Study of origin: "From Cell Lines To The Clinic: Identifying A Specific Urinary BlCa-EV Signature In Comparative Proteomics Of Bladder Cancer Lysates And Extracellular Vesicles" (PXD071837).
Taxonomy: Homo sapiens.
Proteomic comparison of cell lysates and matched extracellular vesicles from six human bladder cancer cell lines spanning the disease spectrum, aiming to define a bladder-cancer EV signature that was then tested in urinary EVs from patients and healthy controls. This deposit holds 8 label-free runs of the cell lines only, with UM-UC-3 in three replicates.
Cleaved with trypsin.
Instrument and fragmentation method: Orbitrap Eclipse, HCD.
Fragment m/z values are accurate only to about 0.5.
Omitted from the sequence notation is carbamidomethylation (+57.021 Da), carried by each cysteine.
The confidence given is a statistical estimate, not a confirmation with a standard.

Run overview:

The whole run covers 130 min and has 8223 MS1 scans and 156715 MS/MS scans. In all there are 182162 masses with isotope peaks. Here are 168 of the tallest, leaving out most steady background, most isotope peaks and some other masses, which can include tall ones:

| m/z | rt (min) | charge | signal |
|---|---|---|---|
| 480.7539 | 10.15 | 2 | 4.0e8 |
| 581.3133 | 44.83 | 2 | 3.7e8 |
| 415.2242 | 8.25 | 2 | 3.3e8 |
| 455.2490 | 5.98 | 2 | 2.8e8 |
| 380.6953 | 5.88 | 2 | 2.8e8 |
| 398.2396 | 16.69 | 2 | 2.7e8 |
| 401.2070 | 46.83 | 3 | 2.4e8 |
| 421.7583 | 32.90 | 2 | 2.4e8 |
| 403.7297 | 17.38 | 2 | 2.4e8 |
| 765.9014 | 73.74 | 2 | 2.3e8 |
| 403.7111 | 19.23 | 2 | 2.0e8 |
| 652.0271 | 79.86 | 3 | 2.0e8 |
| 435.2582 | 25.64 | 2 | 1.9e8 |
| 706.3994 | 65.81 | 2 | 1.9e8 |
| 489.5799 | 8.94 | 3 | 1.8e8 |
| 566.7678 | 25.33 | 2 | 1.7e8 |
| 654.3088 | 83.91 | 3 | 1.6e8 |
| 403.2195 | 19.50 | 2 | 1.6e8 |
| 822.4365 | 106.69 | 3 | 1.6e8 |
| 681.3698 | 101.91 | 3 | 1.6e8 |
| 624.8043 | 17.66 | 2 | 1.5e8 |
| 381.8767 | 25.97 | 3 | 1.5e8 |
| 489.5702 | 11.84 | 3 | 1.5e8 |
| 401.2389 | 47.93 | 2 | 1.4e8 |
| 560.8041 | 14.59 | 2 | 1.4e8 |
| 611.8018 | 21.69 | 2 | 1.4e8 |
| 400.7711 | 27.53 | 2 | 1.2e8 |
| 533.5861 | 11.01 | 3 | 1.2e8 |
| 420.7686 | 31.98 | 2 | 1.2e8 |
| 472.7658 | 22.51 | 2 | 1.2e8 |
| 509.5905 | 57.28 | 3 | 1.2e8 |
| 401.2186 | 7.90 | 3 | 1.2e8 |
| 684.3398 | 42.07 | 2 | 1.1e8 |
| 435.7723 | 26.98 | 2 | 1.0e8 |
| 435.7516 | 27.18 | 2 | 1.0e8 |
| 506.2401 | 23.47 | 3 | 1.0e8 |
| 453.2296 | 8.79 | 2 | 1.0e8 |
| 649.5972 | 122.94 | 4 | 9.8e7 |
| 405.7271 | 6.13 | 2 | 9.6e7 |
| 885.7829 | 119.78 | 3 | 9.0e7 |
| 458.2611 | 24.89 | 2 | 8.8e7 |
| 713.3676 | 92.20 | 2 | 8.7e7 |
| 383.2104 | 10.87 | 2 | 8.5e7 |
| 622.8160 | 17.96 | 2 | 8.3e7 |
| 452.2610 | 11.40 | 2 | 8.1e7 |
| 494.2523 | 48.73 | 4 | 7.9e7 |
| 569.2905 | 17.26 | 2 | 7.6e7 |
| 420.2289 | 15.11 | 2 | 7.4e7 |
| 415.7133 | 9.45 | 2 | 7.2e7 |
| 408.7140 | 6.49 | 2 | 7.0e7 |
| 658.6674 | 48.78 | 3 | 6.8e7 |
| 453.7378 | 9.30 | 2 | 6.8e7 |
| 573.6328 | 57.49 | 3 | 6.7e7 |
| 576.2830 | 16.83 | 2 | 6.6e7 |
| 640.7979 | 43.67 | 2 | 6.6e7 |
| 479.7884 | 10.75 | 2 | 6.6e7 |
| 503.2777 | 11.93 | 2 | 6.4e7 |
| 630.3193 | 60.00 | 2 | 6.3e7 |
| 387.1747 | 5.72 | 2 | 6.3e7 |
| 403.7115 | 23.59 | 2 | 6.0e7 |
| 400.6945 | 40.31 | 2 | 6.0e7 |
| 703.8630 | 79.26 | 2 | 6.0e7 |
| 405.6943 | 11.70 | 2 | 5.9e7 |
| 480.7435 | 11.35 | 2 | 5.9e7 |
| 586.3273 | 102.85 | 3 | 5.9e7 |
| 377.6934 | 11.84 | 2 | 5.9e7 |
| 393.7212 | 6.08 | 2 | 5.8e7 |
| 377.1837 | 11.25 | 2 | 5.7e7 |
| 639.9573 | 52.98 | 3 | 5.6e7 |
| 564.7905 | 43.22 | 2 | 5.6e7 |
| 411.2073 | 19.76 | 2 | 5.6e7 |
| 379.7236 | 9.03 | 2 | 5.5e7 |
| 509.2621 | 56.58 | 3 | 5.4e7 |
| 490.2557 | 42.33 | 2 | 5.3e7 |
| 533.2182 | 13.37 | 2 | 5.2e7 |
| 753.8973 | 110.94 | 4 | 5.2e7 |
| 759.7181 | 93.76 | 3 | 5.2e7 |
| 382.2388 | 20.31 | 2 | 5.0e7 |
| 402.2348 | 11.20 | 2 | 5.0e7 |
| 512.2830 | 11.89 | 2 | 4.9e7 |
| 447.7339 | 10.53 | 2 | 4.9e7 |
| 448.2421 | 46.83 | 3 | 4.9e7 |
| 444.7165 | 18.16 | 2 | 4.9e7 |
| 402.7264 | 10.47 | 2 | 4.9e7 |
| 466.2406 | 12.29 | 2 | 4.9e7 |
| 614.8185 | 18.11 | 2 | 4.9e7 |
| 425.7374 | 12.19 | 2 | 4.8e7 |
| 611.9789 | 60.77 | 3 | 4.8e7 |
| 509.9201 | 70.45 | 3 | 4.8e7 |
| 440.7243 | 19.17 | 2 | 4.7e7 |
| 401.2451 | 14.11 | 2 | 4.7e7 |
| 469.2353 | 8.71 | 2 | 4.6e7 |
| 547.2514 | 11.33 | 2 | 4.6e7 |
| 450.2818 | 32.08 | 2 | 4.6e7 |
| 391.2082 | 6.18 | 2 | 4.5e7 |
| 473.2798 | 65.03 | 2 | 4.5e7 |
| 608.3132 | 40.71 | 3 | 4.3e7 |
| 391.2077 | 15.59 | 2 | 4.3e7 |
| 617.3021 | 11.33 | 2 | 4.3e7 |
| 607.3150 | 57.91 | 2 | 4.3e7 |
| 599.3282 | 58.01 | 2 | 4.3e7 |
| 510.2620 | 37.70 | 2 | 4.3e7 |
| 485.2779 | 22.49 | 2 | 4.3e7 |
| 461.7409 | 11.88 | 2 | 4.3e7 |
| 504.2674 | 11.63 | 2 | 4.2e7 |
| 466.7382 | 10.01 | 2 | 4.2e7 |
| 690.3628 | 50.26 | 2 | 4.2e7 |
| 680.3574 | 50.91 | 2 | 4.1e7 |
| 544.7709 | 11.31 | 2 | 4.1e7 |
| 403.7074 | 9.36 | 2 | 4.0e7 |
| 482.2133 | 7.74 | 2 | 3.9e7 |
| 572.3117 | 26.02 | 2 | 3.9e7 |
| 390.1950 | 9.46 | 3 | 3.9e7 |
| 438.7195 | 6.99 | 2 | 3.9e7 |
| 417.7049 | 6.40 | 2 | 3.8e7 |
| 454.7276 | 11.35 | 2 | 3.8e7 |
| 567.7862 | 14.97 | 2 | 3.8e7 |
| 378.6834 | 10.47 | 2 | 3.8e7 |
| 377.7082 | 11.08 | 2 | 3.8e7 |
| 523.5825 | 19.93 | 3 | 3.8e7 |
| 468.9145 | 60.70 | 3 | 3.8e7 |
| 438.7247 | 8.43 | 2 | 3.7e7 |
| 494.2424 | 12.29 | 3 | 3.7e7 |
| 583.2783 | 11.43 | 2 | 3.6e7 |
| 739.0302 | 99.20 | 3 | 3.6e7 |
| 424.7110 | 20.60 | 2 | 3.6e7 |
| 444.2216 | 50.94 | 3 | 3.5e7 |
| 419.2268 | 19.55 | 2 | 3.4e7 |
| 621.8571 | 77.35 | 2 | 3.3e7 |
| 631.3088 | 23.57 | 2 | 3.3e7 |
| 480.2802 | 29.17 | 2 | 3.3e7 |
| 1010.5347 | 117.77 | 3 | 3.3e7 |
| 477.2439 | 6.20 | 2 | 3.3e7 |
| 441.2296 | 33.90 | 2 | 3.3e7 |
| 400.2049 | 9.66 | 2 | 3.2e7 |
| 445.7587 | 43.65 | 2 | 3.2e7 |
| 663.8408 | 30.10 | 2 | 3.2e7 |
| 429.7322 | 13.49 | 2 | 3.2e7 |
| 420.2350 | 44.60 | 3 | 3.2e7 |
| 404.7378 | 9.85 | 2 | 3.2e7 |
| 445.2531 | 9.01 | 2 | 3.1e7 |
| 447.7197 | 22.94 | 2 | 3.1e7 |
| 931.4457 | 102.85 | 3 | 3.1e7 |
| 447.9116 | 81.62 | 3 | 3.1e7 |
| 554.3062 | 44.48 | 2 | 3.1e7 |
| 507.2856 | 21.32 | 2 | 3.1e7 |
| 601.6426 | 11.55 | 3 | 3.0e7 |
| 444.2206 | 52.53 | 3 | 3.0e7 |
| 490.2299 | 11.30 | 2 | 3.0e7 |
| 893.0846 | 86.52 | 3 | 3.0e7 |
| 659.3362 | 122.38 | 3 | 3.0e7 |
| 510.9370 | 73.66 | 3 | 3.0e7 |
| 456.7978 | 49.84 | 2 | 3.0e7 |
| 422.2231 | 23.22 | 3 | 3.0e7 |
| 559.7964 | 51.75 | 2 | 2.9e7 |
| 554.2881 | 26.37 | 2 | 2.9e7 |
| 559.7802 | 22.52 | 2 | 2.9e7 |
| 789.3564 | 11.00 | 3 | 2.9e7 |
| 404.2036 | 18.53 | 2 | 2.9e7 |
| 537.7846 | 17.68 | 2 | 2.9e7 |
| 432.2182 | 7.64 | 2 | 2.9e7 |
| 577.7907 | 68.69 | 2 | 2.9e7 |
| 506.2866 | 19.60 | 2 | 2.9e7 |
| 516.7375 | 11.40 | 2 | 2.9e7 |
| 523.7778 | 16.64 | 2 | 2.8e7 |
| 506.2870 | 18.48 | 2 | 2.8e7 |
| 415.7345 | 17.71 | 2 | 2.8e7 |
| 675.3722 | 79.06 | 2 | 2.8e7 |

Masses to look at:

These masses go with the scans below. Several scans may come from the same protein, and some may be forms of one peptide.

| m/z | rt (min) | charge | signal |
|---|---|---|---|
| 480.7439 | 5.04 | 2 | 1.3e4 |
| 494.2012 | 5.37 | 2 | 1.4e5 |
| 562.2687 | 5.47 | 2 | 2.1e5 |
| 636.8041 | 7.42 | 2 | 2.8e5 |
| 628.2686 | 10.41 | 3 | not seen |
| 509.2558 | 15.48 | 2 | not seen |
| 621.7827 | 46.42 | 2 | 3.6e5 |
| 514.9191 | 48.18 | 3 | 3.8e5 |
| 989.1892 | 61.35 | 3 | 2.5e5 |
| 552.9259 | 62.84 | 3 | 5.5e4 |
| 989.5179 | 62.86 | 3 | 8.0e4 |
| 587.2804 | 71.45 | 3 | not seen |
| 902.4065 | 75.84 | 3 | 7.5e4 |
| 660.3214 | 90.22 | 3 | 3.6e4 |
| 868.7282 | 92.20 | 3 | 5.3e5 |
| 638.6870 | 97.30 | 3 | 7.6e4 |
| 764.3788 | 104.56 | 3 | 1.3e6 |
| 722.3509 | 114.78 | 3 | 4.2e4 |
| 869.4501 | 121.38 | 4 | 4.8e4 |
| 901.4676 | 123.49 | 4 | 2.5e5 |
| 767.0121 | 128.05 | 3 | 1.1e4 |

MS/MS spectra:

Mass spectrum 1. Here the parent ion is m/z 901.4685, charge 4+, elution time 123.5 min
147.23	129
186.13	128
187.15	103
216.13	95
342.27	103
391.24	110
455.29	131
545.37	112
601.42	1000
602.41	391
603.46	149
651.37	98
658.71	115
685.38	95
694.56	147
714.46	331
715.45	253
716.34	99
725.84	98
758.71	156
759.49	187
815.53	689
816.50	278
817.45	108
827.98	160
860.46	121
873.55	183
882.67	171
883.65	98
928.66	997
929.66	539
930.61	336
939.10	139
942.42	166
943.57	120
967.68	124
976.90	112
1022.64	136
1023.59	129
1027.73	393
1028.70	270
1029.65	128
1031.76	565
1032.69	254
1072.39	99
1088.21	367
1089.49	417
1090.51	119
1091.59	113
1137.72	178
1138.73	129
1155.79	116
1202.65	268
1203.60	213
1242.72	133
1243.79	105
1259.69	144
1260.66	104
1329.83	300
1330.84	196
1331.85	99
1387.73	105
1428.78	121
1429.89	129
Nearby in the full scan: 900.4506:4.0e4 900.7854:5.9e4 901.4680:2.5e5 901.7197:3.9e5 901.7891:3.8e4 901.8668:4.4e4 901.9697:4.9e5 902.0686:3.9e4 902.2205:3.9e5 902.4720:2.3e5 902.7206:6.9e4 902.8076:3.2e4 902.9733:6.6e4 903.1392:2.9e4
Best hit: TPELRDDDFLGGAECSLGQIVSSQVLTLPLMLK
Estimated probability: 0.99
Lower-ranked matches: n/a
Ions assigned: y1 147.23; y3 391.24; b9 2+ 545.37; y5 601.42; y5 M+1 602.41; b13 2+ 694.56; y6 714.46; y7 815.53; y7 M+1 816.50; b16-H2O 2+ 873.55; b16 2+ 882.67; y8 928.66; y8 M+1 929.66; b17 2+ 939.10; b8 942.42; b8 M+1 943.57; b18 2+ 967.68; b19-H2O 2+ 1022.64; y9 1027.73; y9 M+1 1028.70; b19 2+ 1031.76; b20 2+ 1088.21; b9 1089.49; b9 M+1 1090.51; b21 2+ or y10-H2O 1137.72; y10 1155.79; b10 1202.65; b10 M+1 1203.60; y11 1242.72; y11 M+1 1243.79; b11 1259.69; b11 M+1 1260.66; y12 1329.83; y12 M+1 1330.84; b13 1387.73; y13 1428.78; y13 M+1 1429.89

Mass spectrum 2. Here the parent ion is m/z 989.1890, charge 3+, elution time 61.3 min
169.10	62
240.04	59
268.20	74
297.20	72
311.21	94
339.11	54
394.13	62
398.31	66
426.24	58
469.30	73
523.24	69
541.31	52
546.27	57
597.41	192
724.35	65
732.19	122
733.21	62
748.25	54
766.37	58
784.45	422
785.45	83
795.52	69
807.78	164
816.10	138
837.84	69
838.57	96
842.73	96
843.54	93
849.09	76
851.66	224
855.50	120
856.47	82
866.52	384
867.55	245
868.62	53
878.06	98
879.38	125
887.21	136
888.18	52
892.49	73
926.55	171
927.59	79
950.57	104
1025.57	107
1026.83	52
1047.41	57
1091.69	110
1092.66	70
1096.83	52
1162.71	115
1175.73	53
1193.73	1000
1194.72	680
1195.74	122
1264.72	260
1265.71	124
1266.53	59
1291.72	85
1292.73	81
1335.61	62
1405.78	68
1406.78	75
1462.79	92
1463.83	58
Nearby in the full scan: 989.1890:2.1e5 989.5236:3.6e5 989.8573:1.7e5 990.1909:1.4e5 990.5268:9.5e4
Best hit: ALQRPSAAAPQAENGPAAAPAVAAPAATEAPK
Estimated probability: 0.99
Lower-ranked matches: n/a
Ions assigned: y3-H2O 297.20; b8 2+ 398.31; y4-H2O 426.24; b4 469.30; b11 2+ 546.27; y13 2+ 597.41; b7 724.35; b15 2+ 732.19; y8-H2O 766.37; y8 784.45; y8 M+1 785.45; b8 795.52; b17 2+ 816.10; y19 2+ 837.84; b18-H2O 2+ 842.73; b18 2+ 851.66; y9 855.50; y9 M+1 856.47; b9 866.52; b9 M+1 867.55; b19-H2O 2+ 878.06; b19 2+ 887.21; y10 926.55; y10 M+1 927.59; y11 1025.57; b11 or b24 2+ 1091.69; b12 1162.71; y13 1193.73; y13 M+1 1194.72; y14 1264.72; y14 M+1 1265.71; b13 1291.72; b13 M+1 1292.73; b14 1405.78; y16 1406.78; b15 1462.79; b15 M+1 1463.83

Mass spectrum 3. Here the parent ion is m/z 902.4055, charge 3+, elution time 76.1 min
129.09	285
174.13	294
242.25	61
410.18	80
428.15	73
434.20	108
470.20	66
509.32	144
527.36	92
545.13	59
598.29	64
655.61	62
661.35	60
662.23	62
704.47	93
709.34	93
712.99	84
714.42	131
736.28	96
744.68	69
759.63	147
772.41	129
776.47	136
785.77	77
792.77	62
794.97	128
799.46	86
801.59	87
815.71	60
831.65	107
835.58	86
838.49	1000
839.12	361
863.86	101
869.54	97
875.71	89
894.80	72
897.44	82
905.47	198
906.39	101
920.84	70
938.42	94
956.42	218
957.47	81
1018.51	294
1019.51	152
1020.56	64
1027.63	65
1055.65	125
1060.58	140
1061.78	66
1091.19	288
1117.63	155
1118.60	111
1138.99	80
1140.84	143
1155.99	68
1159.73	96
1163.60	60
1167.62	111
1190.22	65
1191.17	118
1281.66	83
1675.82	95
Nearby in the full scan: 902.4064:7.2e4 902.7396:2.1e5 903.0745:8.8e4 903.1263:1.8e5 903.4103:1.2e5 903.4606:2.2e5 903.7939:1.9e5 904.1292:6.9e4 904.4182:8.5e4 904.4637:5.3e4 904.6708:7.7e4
Best hit: TVQHQDCSPLSGDYVIEDVQGDDK
Estimated probability: 0.99
Lower-ranked matches: n/a
Ions assigned: y1-H2O 129.09; y4 434.20; b9 2+ 527.36; y6 661.35; b13-H2O 2+ 704.47; b6 709.34; y7 776.47; b14 2+ 794.97; b15-H2O 2+ 835.58; b7 869.54; y16 2+ 875.71; y8 905.47; y8 M+1 906.39; b8-H2O 938.42; b8 956.42; b8 M+1 957.47; y9 1018.51; y9 M+1 1019.51; y10 1117.63; y10 M+1 1118.60; b21-H2O 2+ 1155.99

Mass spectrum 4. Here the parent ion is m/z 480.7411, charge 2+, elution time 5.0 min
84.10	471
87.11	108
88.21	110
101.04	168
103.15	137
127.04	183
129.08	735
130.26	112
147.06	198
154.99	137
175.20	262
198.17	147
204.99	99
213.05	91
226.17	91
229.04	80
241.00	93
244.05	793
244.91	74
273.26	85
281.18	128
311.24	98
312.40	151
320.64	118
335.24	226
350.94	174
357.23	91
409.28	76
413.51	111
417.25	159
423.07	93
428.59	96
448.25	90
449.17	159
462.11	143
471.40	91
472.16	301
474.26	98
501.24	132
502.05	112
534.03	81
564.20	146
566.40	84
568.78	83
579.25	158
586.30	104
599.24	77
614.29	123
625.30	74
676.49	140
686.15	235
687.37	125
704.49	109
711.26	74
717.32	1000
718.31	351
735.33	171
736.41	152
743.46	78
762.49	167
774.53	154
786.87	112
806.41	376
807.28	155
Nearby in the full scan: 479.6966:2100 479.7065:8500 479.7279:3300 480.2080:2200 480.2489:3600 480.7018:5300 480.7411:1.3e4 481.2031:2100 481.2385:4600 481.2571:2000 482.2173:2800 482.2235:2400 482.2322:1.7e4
Best hit: QDSTERPK
Estimated probability: 0.45
Lower-ranked matches: n/a
Ions assigned: a1 101.04; y1-H2O 129.08; y1 147.06; y2-H2O or b2-H2O 226.17; b2 or y2 244.05; p-H2O 2+ 472.16; y6 717.32; y6 M+1 718.31

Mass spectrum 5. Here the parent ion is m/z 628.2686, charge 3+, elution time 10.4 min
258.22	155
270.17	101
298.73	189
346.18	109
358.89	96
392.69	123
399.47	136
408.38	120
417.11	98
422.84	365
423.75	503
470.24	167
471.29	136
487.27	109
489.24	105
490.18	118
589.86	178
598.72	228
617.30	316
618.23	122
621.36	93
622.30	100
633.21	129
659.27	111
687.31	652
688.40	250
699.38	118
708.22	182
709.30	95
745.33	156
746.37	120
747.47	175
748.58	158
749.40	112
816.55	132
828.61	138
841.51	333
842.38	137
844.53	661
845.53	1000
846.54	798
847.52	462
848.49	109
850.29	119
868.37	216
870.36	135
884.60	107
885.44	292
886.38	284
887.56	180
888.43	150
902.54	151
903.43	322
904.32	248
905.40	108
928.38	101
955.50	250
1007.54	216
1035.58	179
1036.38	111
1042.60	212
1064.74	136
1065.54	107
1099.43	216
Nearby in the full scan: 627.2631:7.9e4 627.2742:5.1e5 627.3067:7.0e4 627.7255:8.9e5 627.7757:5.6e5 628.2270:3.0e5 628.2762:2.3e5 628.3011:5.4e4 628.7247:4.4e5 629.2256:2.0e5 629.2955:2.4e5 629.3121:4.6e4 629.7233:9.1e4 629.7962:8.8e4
Best hit: RLEACGPGSSCSSEEEK
Estimated probability: 0.99
Lower-ranked matches: n/a
Ions assigned: y2-H2O 258.22; b2 270.17; b7 2+ 392.69; b4 470.24; y11 2+ 598.72; y5 621.36; b6 687.31; b6 M+1 688.40; y6 708.22; y6 M+1 709.30; b8 841.51; b8 M+1 842.38; y7 868.37; b9 928.38; y8 955.50; y9 1042.60; y10 1099.43

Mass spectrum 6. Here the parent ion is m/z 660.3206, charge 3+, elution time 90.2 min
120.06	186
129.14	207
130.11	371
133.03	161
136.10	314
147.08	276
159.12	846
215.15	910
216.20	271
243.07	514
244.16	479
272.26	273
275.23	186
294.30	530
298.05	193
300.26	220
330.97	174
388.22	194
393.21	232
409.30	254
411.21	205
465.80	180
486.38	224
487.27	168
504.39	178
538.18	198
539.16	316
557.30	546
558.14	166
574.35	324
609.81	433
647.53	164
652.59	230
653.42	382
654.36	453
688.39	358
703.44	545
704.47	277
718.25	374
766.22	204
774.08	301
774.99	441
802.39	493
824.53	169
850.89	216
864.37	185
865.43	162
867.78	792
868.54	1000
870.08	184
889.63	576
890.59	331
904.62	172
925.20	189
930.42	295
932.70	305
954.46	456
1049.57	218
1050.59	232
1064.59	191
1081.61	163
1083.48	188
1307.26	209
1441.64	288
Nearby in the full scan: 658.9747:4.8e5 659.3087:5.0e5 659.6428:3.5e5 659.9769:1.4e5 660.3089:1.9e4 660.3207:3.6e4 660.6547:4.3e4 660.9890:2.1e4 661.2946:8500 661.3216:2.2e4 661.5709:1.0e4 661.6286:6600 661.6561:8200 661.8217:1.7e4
Best hit: SRLEAMNQCWESVLQK
Estimated probability: 0.99
Lower-ranked matches: n/a
Ions assigned: y1-H2O 129.14; y1-NH3 130.11; y1 147.08; immonium W 159.12; y2 275.23; y3 388.22; b8 2+ 465.80; b4 486.38; b5 557.30; b5 M+1 558.14; y5 574.35; p-H2O 3+ 654.36; b6 688.39; y6 703.44; y6 M+1 704.47; b7 802.39; y14 2+ 868.54; y7 889.63; y7 M+1 890.59; b8 930.42; y8 1049.57

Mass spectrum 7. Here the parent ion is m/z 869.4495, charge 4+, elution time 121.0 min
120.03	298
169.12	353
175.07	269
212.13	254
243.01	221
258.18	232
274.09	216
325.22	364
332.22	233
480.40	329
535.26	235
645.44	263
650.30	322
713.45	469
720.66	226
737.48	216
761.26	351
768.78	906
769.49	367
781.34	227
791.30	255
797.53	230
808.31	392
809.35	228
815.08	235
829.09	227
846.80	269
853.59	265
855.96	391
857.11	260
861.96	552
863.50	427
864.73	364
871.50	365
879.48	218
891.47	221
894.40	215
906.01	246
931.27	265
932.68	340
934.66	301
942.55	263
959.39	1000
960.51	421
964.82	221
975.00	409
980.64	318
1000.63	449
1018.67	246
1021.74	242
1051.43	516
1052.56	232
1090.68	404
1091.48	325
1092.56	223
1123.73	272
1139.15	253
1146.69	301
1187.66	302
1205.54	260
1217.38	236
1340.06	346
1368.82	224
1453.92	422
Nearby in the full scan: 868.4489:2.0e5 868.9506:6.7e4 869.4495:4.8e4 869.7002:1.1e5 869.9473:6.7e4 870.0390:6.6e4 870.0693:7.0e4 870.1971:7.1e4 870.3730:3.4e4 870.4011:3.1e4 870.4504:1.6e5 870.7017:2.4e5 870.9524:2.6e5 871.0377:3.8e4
Best hit: no confident match

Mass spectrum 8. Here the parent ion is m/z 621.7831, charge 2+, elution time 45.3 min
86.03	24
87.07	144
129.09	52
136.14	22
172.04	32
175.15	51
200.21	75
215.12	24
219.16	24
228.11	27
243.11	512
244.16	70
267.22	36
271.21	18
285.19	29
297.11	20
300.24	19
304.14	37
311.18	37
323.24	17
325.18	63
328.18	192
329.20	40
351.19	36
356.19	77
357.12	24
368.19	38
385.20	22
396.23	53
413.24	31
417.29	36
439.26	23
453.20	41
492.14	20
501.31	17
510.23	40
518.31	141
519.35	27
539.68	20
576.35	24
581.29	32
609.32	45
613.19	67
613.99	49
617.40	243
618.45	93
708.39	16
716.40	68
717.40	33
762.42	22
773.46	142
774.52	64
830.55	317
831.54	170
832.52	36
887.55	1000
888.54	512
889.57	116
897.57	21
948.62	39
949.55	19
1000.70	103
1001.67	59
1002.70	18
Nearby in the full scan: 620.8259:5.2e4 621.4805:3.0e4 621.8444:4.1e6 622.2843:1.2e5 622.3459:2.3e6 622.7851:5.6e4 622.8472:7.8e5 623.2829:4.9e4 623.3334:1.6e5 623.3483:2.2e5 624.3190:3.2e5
Best hit: KNGLPCYNNY
Estimated probability: 0.95
Lower-ranked matches: n/a
Ions assigned: immonium Y 136.14; b2 243.11; y5-NH3 716.40; y5-NH3 M+1 717.40; y6 830.55; y6 M+1 831.54; y8 1000.70; y8 M+1 1001.67

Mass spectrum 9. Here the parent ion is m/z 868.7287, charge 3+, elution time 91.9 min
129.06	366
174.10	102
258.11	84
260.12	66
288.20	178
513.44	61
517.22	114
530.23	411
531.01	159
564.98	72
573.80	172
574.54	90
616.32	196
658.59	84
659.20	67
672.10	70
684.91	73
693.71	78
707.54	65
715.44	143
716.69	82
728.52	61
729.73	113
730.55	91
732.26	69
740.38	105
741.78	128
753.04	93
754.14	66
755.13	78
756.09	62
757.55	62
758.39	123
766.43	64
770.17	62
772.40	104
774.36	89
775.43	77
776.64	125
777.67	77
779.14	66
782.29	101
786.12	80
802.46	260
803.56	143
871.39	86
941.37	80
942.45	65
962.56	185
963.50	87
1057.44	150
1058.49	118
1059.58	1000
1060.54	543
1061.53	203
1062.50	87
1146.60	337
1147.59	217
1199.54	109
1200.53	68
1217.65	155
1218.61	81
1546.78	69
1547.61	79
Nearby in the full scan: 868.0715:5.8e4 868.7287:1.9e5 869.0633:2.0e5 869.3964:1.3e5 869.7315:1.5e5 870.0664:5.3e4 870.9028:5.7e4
Best hit: MKPPAACAGDMADAASPCSVVNDLR
Estimated probability: 0.99
Lower-ranked matches: n/a
Ions assigned: b2 260.12; y2 288.20; y4 517.22; y9 2+ 530.23; y10 2+ 573.80; y5 616.32; y6 715.44; b15 2+ 729.73; y7 802.46; y8 962.56; y8 M+1 963.50; y9 1059.58; y9 M+1 1060.54; y10 1146.60; y10 M+1 1147.59; y11-H2O 1199.54; y11-H2O M+1 1200.53; y11 1217.65; y11 M+1 1218.61

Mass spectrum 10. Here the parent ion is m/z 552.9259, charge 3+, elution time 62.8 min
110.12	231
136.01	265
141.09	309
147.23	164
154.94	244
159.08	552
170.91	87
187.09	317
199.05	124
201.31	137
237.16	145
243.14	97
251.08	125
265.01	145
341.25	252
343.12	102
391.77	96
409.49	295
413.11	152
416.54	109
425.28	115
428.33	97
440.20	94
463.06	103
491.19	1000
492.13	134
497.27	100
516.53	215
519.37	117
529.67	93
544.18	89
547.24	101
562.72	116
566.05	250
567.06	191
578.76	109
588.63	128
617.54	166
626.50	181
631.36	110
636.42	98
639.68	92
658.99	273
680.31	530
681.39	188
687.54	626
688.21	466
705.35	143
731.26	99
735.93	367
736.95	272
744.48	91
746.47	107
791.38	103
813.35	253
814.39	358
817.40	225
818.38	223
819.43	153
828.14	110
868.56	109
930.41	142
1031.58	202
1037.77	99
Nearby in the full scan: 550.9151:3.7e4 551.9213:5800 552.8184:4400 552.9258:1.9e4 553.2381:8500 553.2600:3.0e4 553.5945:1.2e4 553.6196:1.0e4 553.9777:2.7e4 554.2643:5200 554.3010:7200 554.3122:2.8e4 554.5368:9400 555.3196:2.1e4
Best hit: GEPGWVTIHGMAGCGK
Estimated probability: 0.99
Lower-ranked matches: n/a
Ions assigned: immonium H 110.12; y1 147.23; immonium W 159.08; b2 187.09; b4 341.25; y8 2+ 409.49; y14 3+ 491.19; y10 2+ 516.53; p-H2O 3+ 547.24; y11 2+ 566.05; b6 626.50; y12 2+ 658.99; y7 680.31; y7 M+1 681.39; y13 2+ 687.54; y14 2+ 735.93; y8 817.40; y9 930.41; y10 1031.58

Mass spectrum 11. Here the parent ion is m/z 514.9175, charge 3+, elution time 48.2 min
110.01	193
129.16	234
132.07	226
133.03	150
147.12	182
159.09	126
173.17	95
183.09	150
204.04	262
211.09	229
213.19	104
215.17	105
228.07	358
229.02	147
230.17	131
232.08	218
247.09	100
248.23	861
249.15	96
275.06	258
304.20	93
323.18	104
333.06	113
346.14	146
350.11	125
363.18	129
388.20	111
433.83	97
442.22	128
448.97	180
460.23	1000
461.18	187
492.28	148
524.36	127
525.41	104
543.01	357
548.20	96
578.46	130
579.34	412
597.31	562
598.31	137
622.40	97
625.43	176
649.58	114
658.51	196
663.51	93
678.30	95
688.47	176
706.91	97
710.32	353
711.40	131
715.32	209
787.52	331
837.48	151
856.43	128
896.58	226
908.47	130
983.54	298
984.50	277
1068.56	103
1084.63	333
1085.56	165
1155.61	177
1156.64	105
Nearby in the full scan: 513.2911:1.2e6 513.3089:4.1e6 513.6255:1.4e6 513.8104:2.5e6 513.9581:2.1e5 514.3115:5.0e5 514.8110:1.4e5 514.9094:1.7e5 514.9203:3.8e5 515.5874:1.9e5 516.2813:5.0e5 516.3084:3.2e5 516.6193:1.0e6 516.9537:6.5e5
Best hit: INCATSWIHPDTK
Estimated probability: 0.99
Lower-ranked matches: n/a
Ions assigned: immonium H 110.01; y1-H2O 129.16; y1 147.12; immonium W 159.09; b2-NH3 211.09; b2 228.07; y2 248.23; y3-NH3 346.14; y3 363.18; b3 388.20; b4-NH3 or y4-H2O 442.22; y7 2+ 448.97; y4 460.23; y4 M+1 461.18; y8 2+ 492.28; y9 2+ 543.01; y10 2+ 578.46; y5-H2O 579.34; y5 597.31; y5 M+1 598.31; y11 2+ 658.51; y6 710.32; y6 M+1 711.40; y12 2+ 715.32; y7 896.58; y8 983.54; y9 1084.63; y9 M+1 1085.56; y10 1155.61; y10 M+1 1156.64

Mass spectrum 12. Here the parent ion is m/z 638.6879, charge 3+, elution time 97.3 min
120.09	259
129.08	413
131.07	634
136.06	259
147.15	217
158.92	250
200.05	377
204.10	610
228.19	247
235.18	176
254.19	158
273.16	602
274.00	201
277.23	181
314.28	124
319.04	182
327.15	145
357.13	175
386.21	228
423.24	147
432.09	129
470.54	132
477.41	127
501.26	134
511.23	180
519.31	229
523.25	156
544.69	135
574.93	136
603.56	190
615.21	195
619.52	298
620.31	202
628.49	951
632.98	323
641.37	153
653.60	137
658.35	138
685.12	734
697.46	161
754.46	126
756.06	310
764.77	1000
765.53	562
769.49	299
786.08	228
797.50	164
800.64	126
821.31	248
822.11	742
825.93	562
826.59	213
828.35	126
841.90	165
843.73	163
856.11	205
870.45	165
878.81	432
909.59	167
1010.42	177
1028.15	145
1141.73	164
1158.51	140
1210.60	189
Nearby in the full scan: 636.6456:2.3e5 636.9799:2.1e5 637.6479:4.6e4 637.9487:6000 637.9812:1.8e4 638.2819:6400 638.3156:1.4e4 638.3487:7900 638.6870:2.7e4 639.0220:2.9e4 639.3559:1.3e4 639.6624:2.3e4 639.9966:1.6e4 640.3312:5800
Best hit: SANICIGRPVLLTSLN(deam)GK
Estimated probability: 0.99
Lower-ranked matches: n/a
Ions assigned: y1-H2O 129.08; a2 131.07; y1 147.15; y2 204.10; b3 273.16; y3 319.04; b4 386.21; y5-H2O 501.26; y5 519.31; y12-H2O 2+ 619.52; y6 620.31; y12 2+ 628.49; p-H2O 3+ 632.98; b6-H2O 641.37; y13 2+ 685.12; y14-H2O 2+ 756.06; y14 2+ 764.77; b16 2+ 856.11; y16 2+ 878.81

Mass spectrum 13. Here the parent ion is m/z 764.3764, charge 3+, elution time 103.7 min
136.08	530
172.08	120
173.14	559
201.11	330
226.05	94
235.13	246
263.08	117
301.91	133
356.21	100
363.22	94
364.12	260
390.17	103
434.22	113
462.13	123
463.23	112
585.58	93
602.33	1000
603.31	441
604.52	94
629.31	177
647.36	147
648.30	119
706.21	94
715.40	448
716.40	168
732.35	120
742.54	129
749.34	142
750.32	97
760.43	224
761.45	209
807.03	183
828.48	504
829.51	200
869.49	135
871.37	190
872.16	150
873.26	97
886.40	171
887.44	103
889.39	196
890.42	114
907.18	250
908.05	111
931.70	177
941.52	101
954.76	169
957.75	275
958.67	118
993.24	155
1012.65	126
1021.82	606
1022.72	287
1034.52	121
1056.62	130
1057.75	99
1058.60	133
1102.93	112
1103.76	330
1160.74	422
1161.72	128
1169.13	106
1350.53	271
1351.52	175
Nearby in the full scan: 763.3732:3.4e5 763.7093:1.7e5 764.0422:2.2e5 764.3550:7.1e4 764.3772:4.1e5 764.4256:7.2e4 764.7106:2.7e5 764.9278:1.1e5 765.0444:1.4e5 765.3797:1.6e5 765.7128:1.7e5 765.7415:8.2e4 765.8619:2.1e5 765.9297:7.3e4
Best hit: PYEGSILEADCDILIPAASEK
Estimated probability: 0.99
Lower-ranked matches: n/a
Ions assigned: immonium Y 136.08; y6 2+ 301.91; y3 363.22; b3 390.17; y4 434.22; y6 602.33; y6 M+1 603.31; b6-H2O 629.31; b6 647.36; y7 715.40; y7 M+1 716.40; b13 2+ or a7 732.35; b7 760.43; y8 828.48; y8 M+1 829.51; b8-H2O 871.37; b8 889.39; b8 M+1 890.42; y9 941.52; y10 1056.62; y10 M+1 1057.75; b12 1350.53; b12 M+1 1351.52

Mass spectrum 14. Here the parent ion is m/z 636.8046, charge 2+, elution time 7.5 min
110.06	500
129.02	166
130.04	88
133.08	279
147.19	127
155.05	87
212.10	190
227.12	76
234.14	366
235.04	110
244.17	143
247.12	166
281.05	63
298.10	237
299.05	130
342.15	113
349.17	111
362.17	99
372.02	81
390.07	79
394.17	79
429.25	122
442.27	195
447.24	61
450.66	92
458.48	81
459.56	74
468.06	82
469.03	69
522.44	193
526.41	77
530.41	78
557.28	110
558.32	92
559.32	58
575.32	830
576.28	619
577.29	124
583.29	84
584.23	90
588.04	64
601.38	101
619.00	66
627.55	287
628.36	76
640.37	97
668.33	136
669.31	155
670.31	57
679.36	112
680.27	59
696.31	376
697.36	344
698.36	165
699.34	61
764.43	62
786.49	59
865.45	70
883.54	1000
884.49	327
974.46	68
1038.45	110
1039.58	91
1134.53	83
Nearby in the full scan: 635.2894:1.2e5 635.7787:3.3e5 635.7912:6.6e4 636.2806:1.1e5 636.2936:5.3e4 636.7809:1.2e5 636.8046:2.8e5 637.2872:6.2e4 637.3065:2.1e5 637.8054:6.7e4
Best hit: ASACPGQATGQPK
Estimated probability: 0.99
Lower-ranked matches: n/a
Ions assigned: y1-H2O 129.02; y1 147.19; b3-H2O 212.10; y2-NH3 227.12; y2 244.17; a4 362.17; b4-H2O or y3 372.02; b4 390.07; y4 429.25; y9 2+ 442.27; y10 2+ 522.44; b6-H2O 526.41; y5 530.41; y6-H2O 583.29; y6 601.38; y8 786.49; y9-H2O 865.45; y9 883.54; y9 M+1 884.49

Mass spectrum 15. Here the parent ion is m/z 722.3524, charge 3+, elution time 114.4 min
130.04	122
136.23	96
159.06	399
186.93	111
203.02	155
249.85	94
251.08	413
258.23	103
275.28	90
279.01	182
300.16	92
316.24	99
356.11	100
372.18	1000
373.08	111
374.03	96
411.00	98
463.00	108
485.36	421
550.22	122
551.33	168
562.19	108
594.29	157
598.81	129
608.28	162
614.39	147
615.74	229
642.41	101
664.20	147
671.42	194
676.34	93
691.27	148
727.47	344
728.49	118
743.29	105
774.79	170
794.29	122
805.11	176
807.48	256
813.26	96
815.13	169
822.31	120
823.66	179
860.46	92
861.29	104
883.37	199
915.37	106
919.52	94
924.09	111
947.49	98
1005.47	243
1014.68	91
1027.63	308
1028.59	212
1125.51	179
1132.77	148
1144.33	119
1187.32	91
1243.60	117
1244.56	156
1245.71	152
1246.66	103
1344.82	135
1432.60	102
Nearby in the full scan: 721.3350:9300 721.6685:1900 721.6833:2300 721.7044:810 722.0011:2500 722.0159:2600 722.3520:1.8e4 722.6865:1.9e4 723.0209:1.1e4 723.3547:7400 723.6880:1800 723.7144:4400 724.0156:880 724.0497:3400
Best hit: FMVDTDIVGCNWLELPAGK
Estimated probability: 0.99
Lower-ranked matches: n/a
Ions assigned: immonium W 159.06; a2 251.08; y3 275.28; b2 279.01; y4 372.18; y4 M+1 373.08; y5 485.36; b5 or y10 2+ 594.29; y6 614.39; b6-H2O 691.27; y7 727.47; y7 M+1 728.49; b7 822.31; y9 1027.63; y9 M+1 1028.59; y11 1244.56; y11 M+1 1245.71

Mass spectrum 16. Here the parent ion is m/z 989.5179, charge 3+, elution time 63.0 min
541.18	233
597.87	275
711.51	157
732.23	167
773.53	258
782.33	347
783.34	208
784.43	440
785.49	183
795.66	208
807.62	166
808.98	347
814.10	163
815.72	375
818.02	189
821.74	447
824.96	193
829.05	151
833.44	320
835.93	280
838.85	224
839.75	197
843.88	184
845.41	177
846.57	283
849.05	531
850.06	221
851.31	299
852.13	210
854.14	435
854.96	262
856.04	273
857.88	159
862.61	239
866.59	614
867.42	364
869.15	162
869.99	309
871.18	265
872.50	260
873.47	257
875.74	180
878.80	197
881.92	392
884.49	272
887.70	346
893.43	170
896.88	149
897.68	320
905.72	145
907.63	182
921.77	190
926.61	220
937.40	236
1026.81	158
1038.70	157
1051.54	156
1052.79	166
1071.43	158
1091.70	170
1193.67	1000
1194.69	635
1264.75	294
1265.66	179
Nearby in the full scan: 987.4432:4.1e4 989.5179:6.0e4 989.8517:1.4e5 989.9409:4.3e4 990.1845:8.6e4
Relative to scan 2, this peptide measures about 0.99 Da heavier. Recurring here: that scan's b8, b9, b19 2+, y8, y10, y13 and y14.
Best hit: ALQRPSAAAPQAEN(deam)GPAAAPAVAAPAATEAPK
Estimated probability: 0.65
Lower-ranked matches: n/a
Ions assigned: y8 784.43; y8 M+1 785.49; b8 795.66; b9 866.59; b9 M+1 867.42; b19 2+ 887.70; y10 926.61; b11 1091.70; y13 1193.67; y13 M+1 1194.69; y14 1264.75; y14 M+1 1265.66

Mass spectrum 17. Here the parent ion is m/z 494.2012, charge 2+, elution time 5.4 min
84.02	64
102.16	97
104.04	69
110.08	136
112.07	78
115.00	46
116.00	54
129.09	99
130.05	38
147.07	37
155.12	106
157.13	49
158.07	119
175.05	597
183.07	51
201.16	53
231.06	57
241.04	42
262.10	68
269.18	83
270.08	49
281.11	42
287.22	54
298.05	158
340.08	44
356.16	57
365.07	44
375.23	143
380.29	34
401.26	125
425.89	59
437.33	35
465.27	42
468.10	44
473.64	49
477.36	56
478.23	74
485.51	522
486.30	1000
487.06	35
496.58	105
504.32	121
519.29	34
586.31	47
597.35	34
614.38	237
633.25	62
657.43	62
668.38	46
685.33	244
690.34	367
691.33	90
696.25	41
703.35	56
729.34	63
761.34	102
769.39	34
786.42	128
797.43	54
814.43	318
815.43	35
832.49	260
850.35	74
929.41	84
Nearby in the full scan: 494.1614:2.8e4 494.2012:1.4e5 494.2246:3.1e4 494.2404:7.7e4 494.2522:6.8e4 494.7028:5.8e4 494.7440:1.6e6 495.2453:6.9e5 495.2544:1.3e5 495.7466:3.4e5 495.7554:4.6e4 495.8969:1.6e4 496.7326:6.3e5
Best hit: HCPDSESR
Estimated probability: 0.99
Lower-ranked matches: n/a
Ions assigned: y1-H2O 157.13; y1-NH3 158.07; y1 175.05; y2 262.10; b2 298.05; y4 478.23; p-H2O 2+ 485.51; b5 597.35; y6 690.34; y6 M+1 691.33; y7 850.35

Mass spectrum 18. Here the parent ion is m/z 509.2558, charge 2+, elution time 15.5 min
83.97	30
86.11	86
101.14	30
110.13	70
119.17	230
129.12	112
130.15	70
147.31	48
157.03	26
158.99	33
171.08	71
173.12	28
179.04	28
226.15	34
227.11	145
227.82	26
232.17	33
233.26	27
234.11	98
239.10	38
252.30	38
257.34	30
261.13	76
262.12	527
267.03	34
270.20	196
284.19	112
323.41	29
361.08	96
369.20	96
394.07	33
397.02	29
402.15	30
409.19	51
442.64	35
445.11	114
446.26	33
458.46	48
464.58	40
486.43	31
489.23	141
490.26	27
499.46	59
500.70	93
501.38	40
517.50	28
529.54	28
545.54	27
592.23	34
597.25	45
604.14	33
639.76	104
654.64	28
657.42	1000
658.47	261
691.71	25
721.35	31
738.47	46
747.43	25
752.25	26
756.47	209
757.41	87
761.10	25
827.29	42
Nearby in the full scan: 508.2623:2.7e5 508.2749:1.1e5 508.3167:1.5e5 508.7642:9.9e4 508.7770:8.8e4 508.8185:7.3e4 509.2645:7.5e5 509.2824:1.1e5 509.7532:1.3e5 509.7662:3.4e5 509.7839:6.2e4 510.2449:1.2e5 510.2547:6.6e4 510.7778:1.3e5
Best hit: TCVPADINK
Estimated probability: 0.99
Lower-ranked matches: n/a
Ions assigned: immonium L/I 86.11; y1-H2O 129.12; a2 234.11; y2 261.13; b2 262.12; b3 361.08; y4 489.23; y4 M+1 490.26; y6 657.42; y6 M+1 658.47; y7-H2O 738.47; y7 756.47; b7 757.41

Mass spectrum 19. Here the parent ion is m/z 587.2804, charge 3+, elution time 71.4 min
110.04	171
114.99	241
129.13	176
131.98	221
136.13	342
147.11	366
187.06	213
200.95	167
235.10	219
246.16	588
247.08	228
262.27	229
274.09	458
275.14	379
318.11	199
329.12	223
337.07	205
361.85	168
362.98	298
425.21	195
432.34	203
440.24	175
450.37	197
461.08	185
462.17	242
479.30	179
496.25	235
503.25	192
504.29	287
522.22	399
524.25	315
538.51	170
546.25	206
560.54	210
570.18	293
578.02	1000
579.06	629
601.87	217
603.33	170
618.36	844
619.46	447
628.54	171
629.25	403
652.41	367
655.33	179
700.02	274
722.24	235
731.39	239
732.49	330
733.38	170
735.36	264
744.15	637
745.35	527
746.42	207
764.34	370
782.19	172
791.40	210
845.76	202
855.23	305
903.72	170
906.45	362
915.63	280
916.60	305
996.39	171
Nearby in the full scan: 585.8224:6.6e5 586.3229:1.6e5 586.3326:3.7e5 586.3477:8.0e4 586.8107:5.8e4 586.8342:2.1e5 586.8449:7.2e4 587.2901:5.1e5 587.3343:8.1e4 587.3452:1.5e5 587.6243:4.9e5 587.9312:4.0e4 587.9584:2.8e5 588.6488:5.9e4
Best hit: SWMVVNHN(deam)GVCLSQK
Estimated probability: 0.95
Lower-ranked matches: n/a
Ions assigned: immonium H 110.04; y1-H2O 129.13; y1 147.11; a2 246.16; b2 274.09; y2 275.14; y5 2+ 318.11; b4 504.29; y9 2+ 522.22; b5 603.33; y11 2+ 629.25; b12 2+ 700.02; y13 2+ 744.15; y7 791.40; y8 906.45

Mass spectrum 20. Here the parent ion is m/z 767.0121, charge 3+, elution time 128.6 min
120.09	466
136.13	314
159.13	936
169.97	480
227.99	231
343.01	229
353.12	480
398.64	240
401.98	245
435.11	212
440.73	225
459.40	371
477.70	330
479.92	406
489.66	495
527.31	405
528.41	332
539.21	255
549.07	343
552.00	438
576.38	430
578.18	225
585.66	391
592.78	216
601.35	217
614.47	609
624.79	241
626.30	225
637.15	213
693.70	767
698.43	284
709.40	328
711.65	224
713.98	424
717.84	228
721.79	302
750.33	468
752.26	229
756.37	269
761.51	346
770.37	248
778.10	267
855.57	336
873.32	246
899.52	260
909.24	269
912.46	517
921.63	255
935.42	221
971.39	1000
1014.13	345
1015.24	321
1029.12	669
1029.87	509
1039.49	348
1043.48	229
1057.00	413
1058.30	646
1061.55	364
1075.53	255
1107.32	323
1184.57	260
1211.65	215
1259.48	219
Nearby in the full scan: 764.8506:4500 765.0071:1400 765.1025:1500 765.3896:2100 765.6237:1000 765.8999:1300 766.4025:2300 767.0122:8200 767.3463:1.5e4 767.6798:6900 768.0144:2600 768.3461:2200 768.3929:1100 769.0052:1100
Best hit: no reliable match

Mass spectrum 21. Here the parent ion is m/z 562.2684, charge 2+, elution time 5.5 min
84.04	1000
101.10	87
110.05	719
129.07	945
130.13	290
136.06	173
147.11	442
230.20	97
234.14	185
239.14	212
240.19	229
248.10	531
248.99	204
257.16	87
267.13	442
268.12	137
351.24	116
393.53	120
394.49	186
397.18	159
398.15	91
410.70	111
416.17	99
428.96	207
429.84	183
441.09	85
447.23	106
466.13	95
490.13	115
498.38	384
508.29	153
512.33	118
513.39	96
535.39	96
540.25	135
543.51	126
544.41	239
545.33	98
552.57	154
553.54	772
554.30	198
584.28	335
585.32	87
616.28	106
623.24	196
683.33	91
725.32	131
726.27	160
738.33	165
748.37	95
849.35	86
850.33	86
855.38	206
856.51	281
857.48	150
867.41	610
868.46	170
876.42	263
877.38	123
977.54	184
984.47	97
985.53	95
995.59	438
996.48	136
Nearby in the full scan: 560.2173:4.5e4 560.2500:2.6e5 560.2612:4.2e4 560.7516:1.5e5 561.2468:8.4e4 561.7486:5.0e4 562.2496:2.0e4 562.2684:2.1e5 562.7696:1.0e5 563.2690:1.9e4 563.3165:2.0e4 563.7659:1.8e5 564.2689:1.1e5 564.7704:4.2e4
Best hit: KKEDDMETK
Estimated probability: 0.99
Lower-ranked matches: n/a
Ions assigned: a1 101.10; y1-H2O 129.07; y1 147.11; y2-H2O 230.20; b2-H2O 239.14; b2-NH3 240.19; y2 248.10; b2 257.16; y8 2+ 498.38; y4 508.29; p-H2O 2+ 553.54; b5 616.28; y5 623.24; y6 738.33; y7-H2O 849.35; y7-NH3 850.33; y7 867.41; y7 M+1 868.46; b7 876.42; b7 M+1 877.38; b8 977.54; y8 995.59; y8 M+1 996.48

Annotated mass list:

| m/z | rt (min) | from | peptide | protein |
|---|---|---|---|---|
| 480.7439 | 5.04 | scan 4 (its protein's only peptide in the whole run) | QDSTERPK (only a guess) | C9orf43, if the peptide is right (rests on one peptide) |
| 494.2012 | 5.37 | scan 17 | HCPDSESR | MAP4K5 |
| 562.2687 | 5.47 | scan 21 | KKEDDMETK | PPME1 |
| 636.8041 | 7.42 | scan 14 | ASACPGQATGQPK | ARHGAP29 |
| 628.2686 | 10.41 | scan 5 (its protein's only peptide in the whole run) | RLEACGPGSSCSSEEEK | OSBP2 (rests on one peptide) |
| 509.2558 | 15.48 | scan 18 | TCVPADINK | XIAP |
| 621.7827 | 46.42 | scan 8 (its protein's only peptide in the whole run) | KNGLPCYNNY | VCAN (rests on one peptide) |
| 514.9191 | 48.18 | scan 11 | INCATSWIHPDTK | MAP4K5 |
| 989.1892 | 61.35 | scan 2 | ALQRPSAAAPQAENGPAAAPAVAAPAATEAPK | SART3 |
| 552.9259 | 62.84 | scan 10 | GEPGWVTIHGMAGCGK | APAF1 (or a close relative) |
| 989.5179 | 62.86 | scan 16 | ALQRPSAAAPQAEN(deam)GPAAAPAVAAPAATEAPK (uncertain) | SART3, if the peptide is right |
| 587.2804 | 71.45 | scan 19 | SWMVVNHN(deam)GVCLSQK | MOCOS |
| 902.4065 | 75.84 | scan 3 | TVQHQDCSPLSGDYVIEDVQGDDK | METTL13 |
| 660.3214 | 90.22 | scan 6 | SRLEAMNQCWESVLQK | MACF1 |
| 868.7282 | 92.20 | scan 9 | MKPPAACAGDMADAASPCSVVNDLR | THOP1 |
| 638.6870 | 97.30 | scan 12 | SANICIGRPVLLTSLN(deam)GK | AFG2A |
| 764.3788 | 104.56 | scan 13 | PYEGSILEADCDILIPAASEK | GLUD1 |
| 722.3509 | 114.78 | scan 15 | FMVDTDIVGCNWLELPAGK | POLD1 |
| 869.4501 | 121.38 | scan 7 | unassigned | - |
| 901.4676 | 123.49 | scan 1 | TPELRDDDFLGGAECSLGQIVSSQVLTLPLMLK | CPNE1 |
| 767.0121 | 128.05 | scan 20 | unassigned | - |

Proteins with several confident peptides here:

- Scans 11 and 17: 2 peptides of Mitogen-activated protein kinase kinase kinase kinase 5 (MAP4K5, Q9Y4K4). These scans cover residues 417-424 and 509-521 of its 846 residues.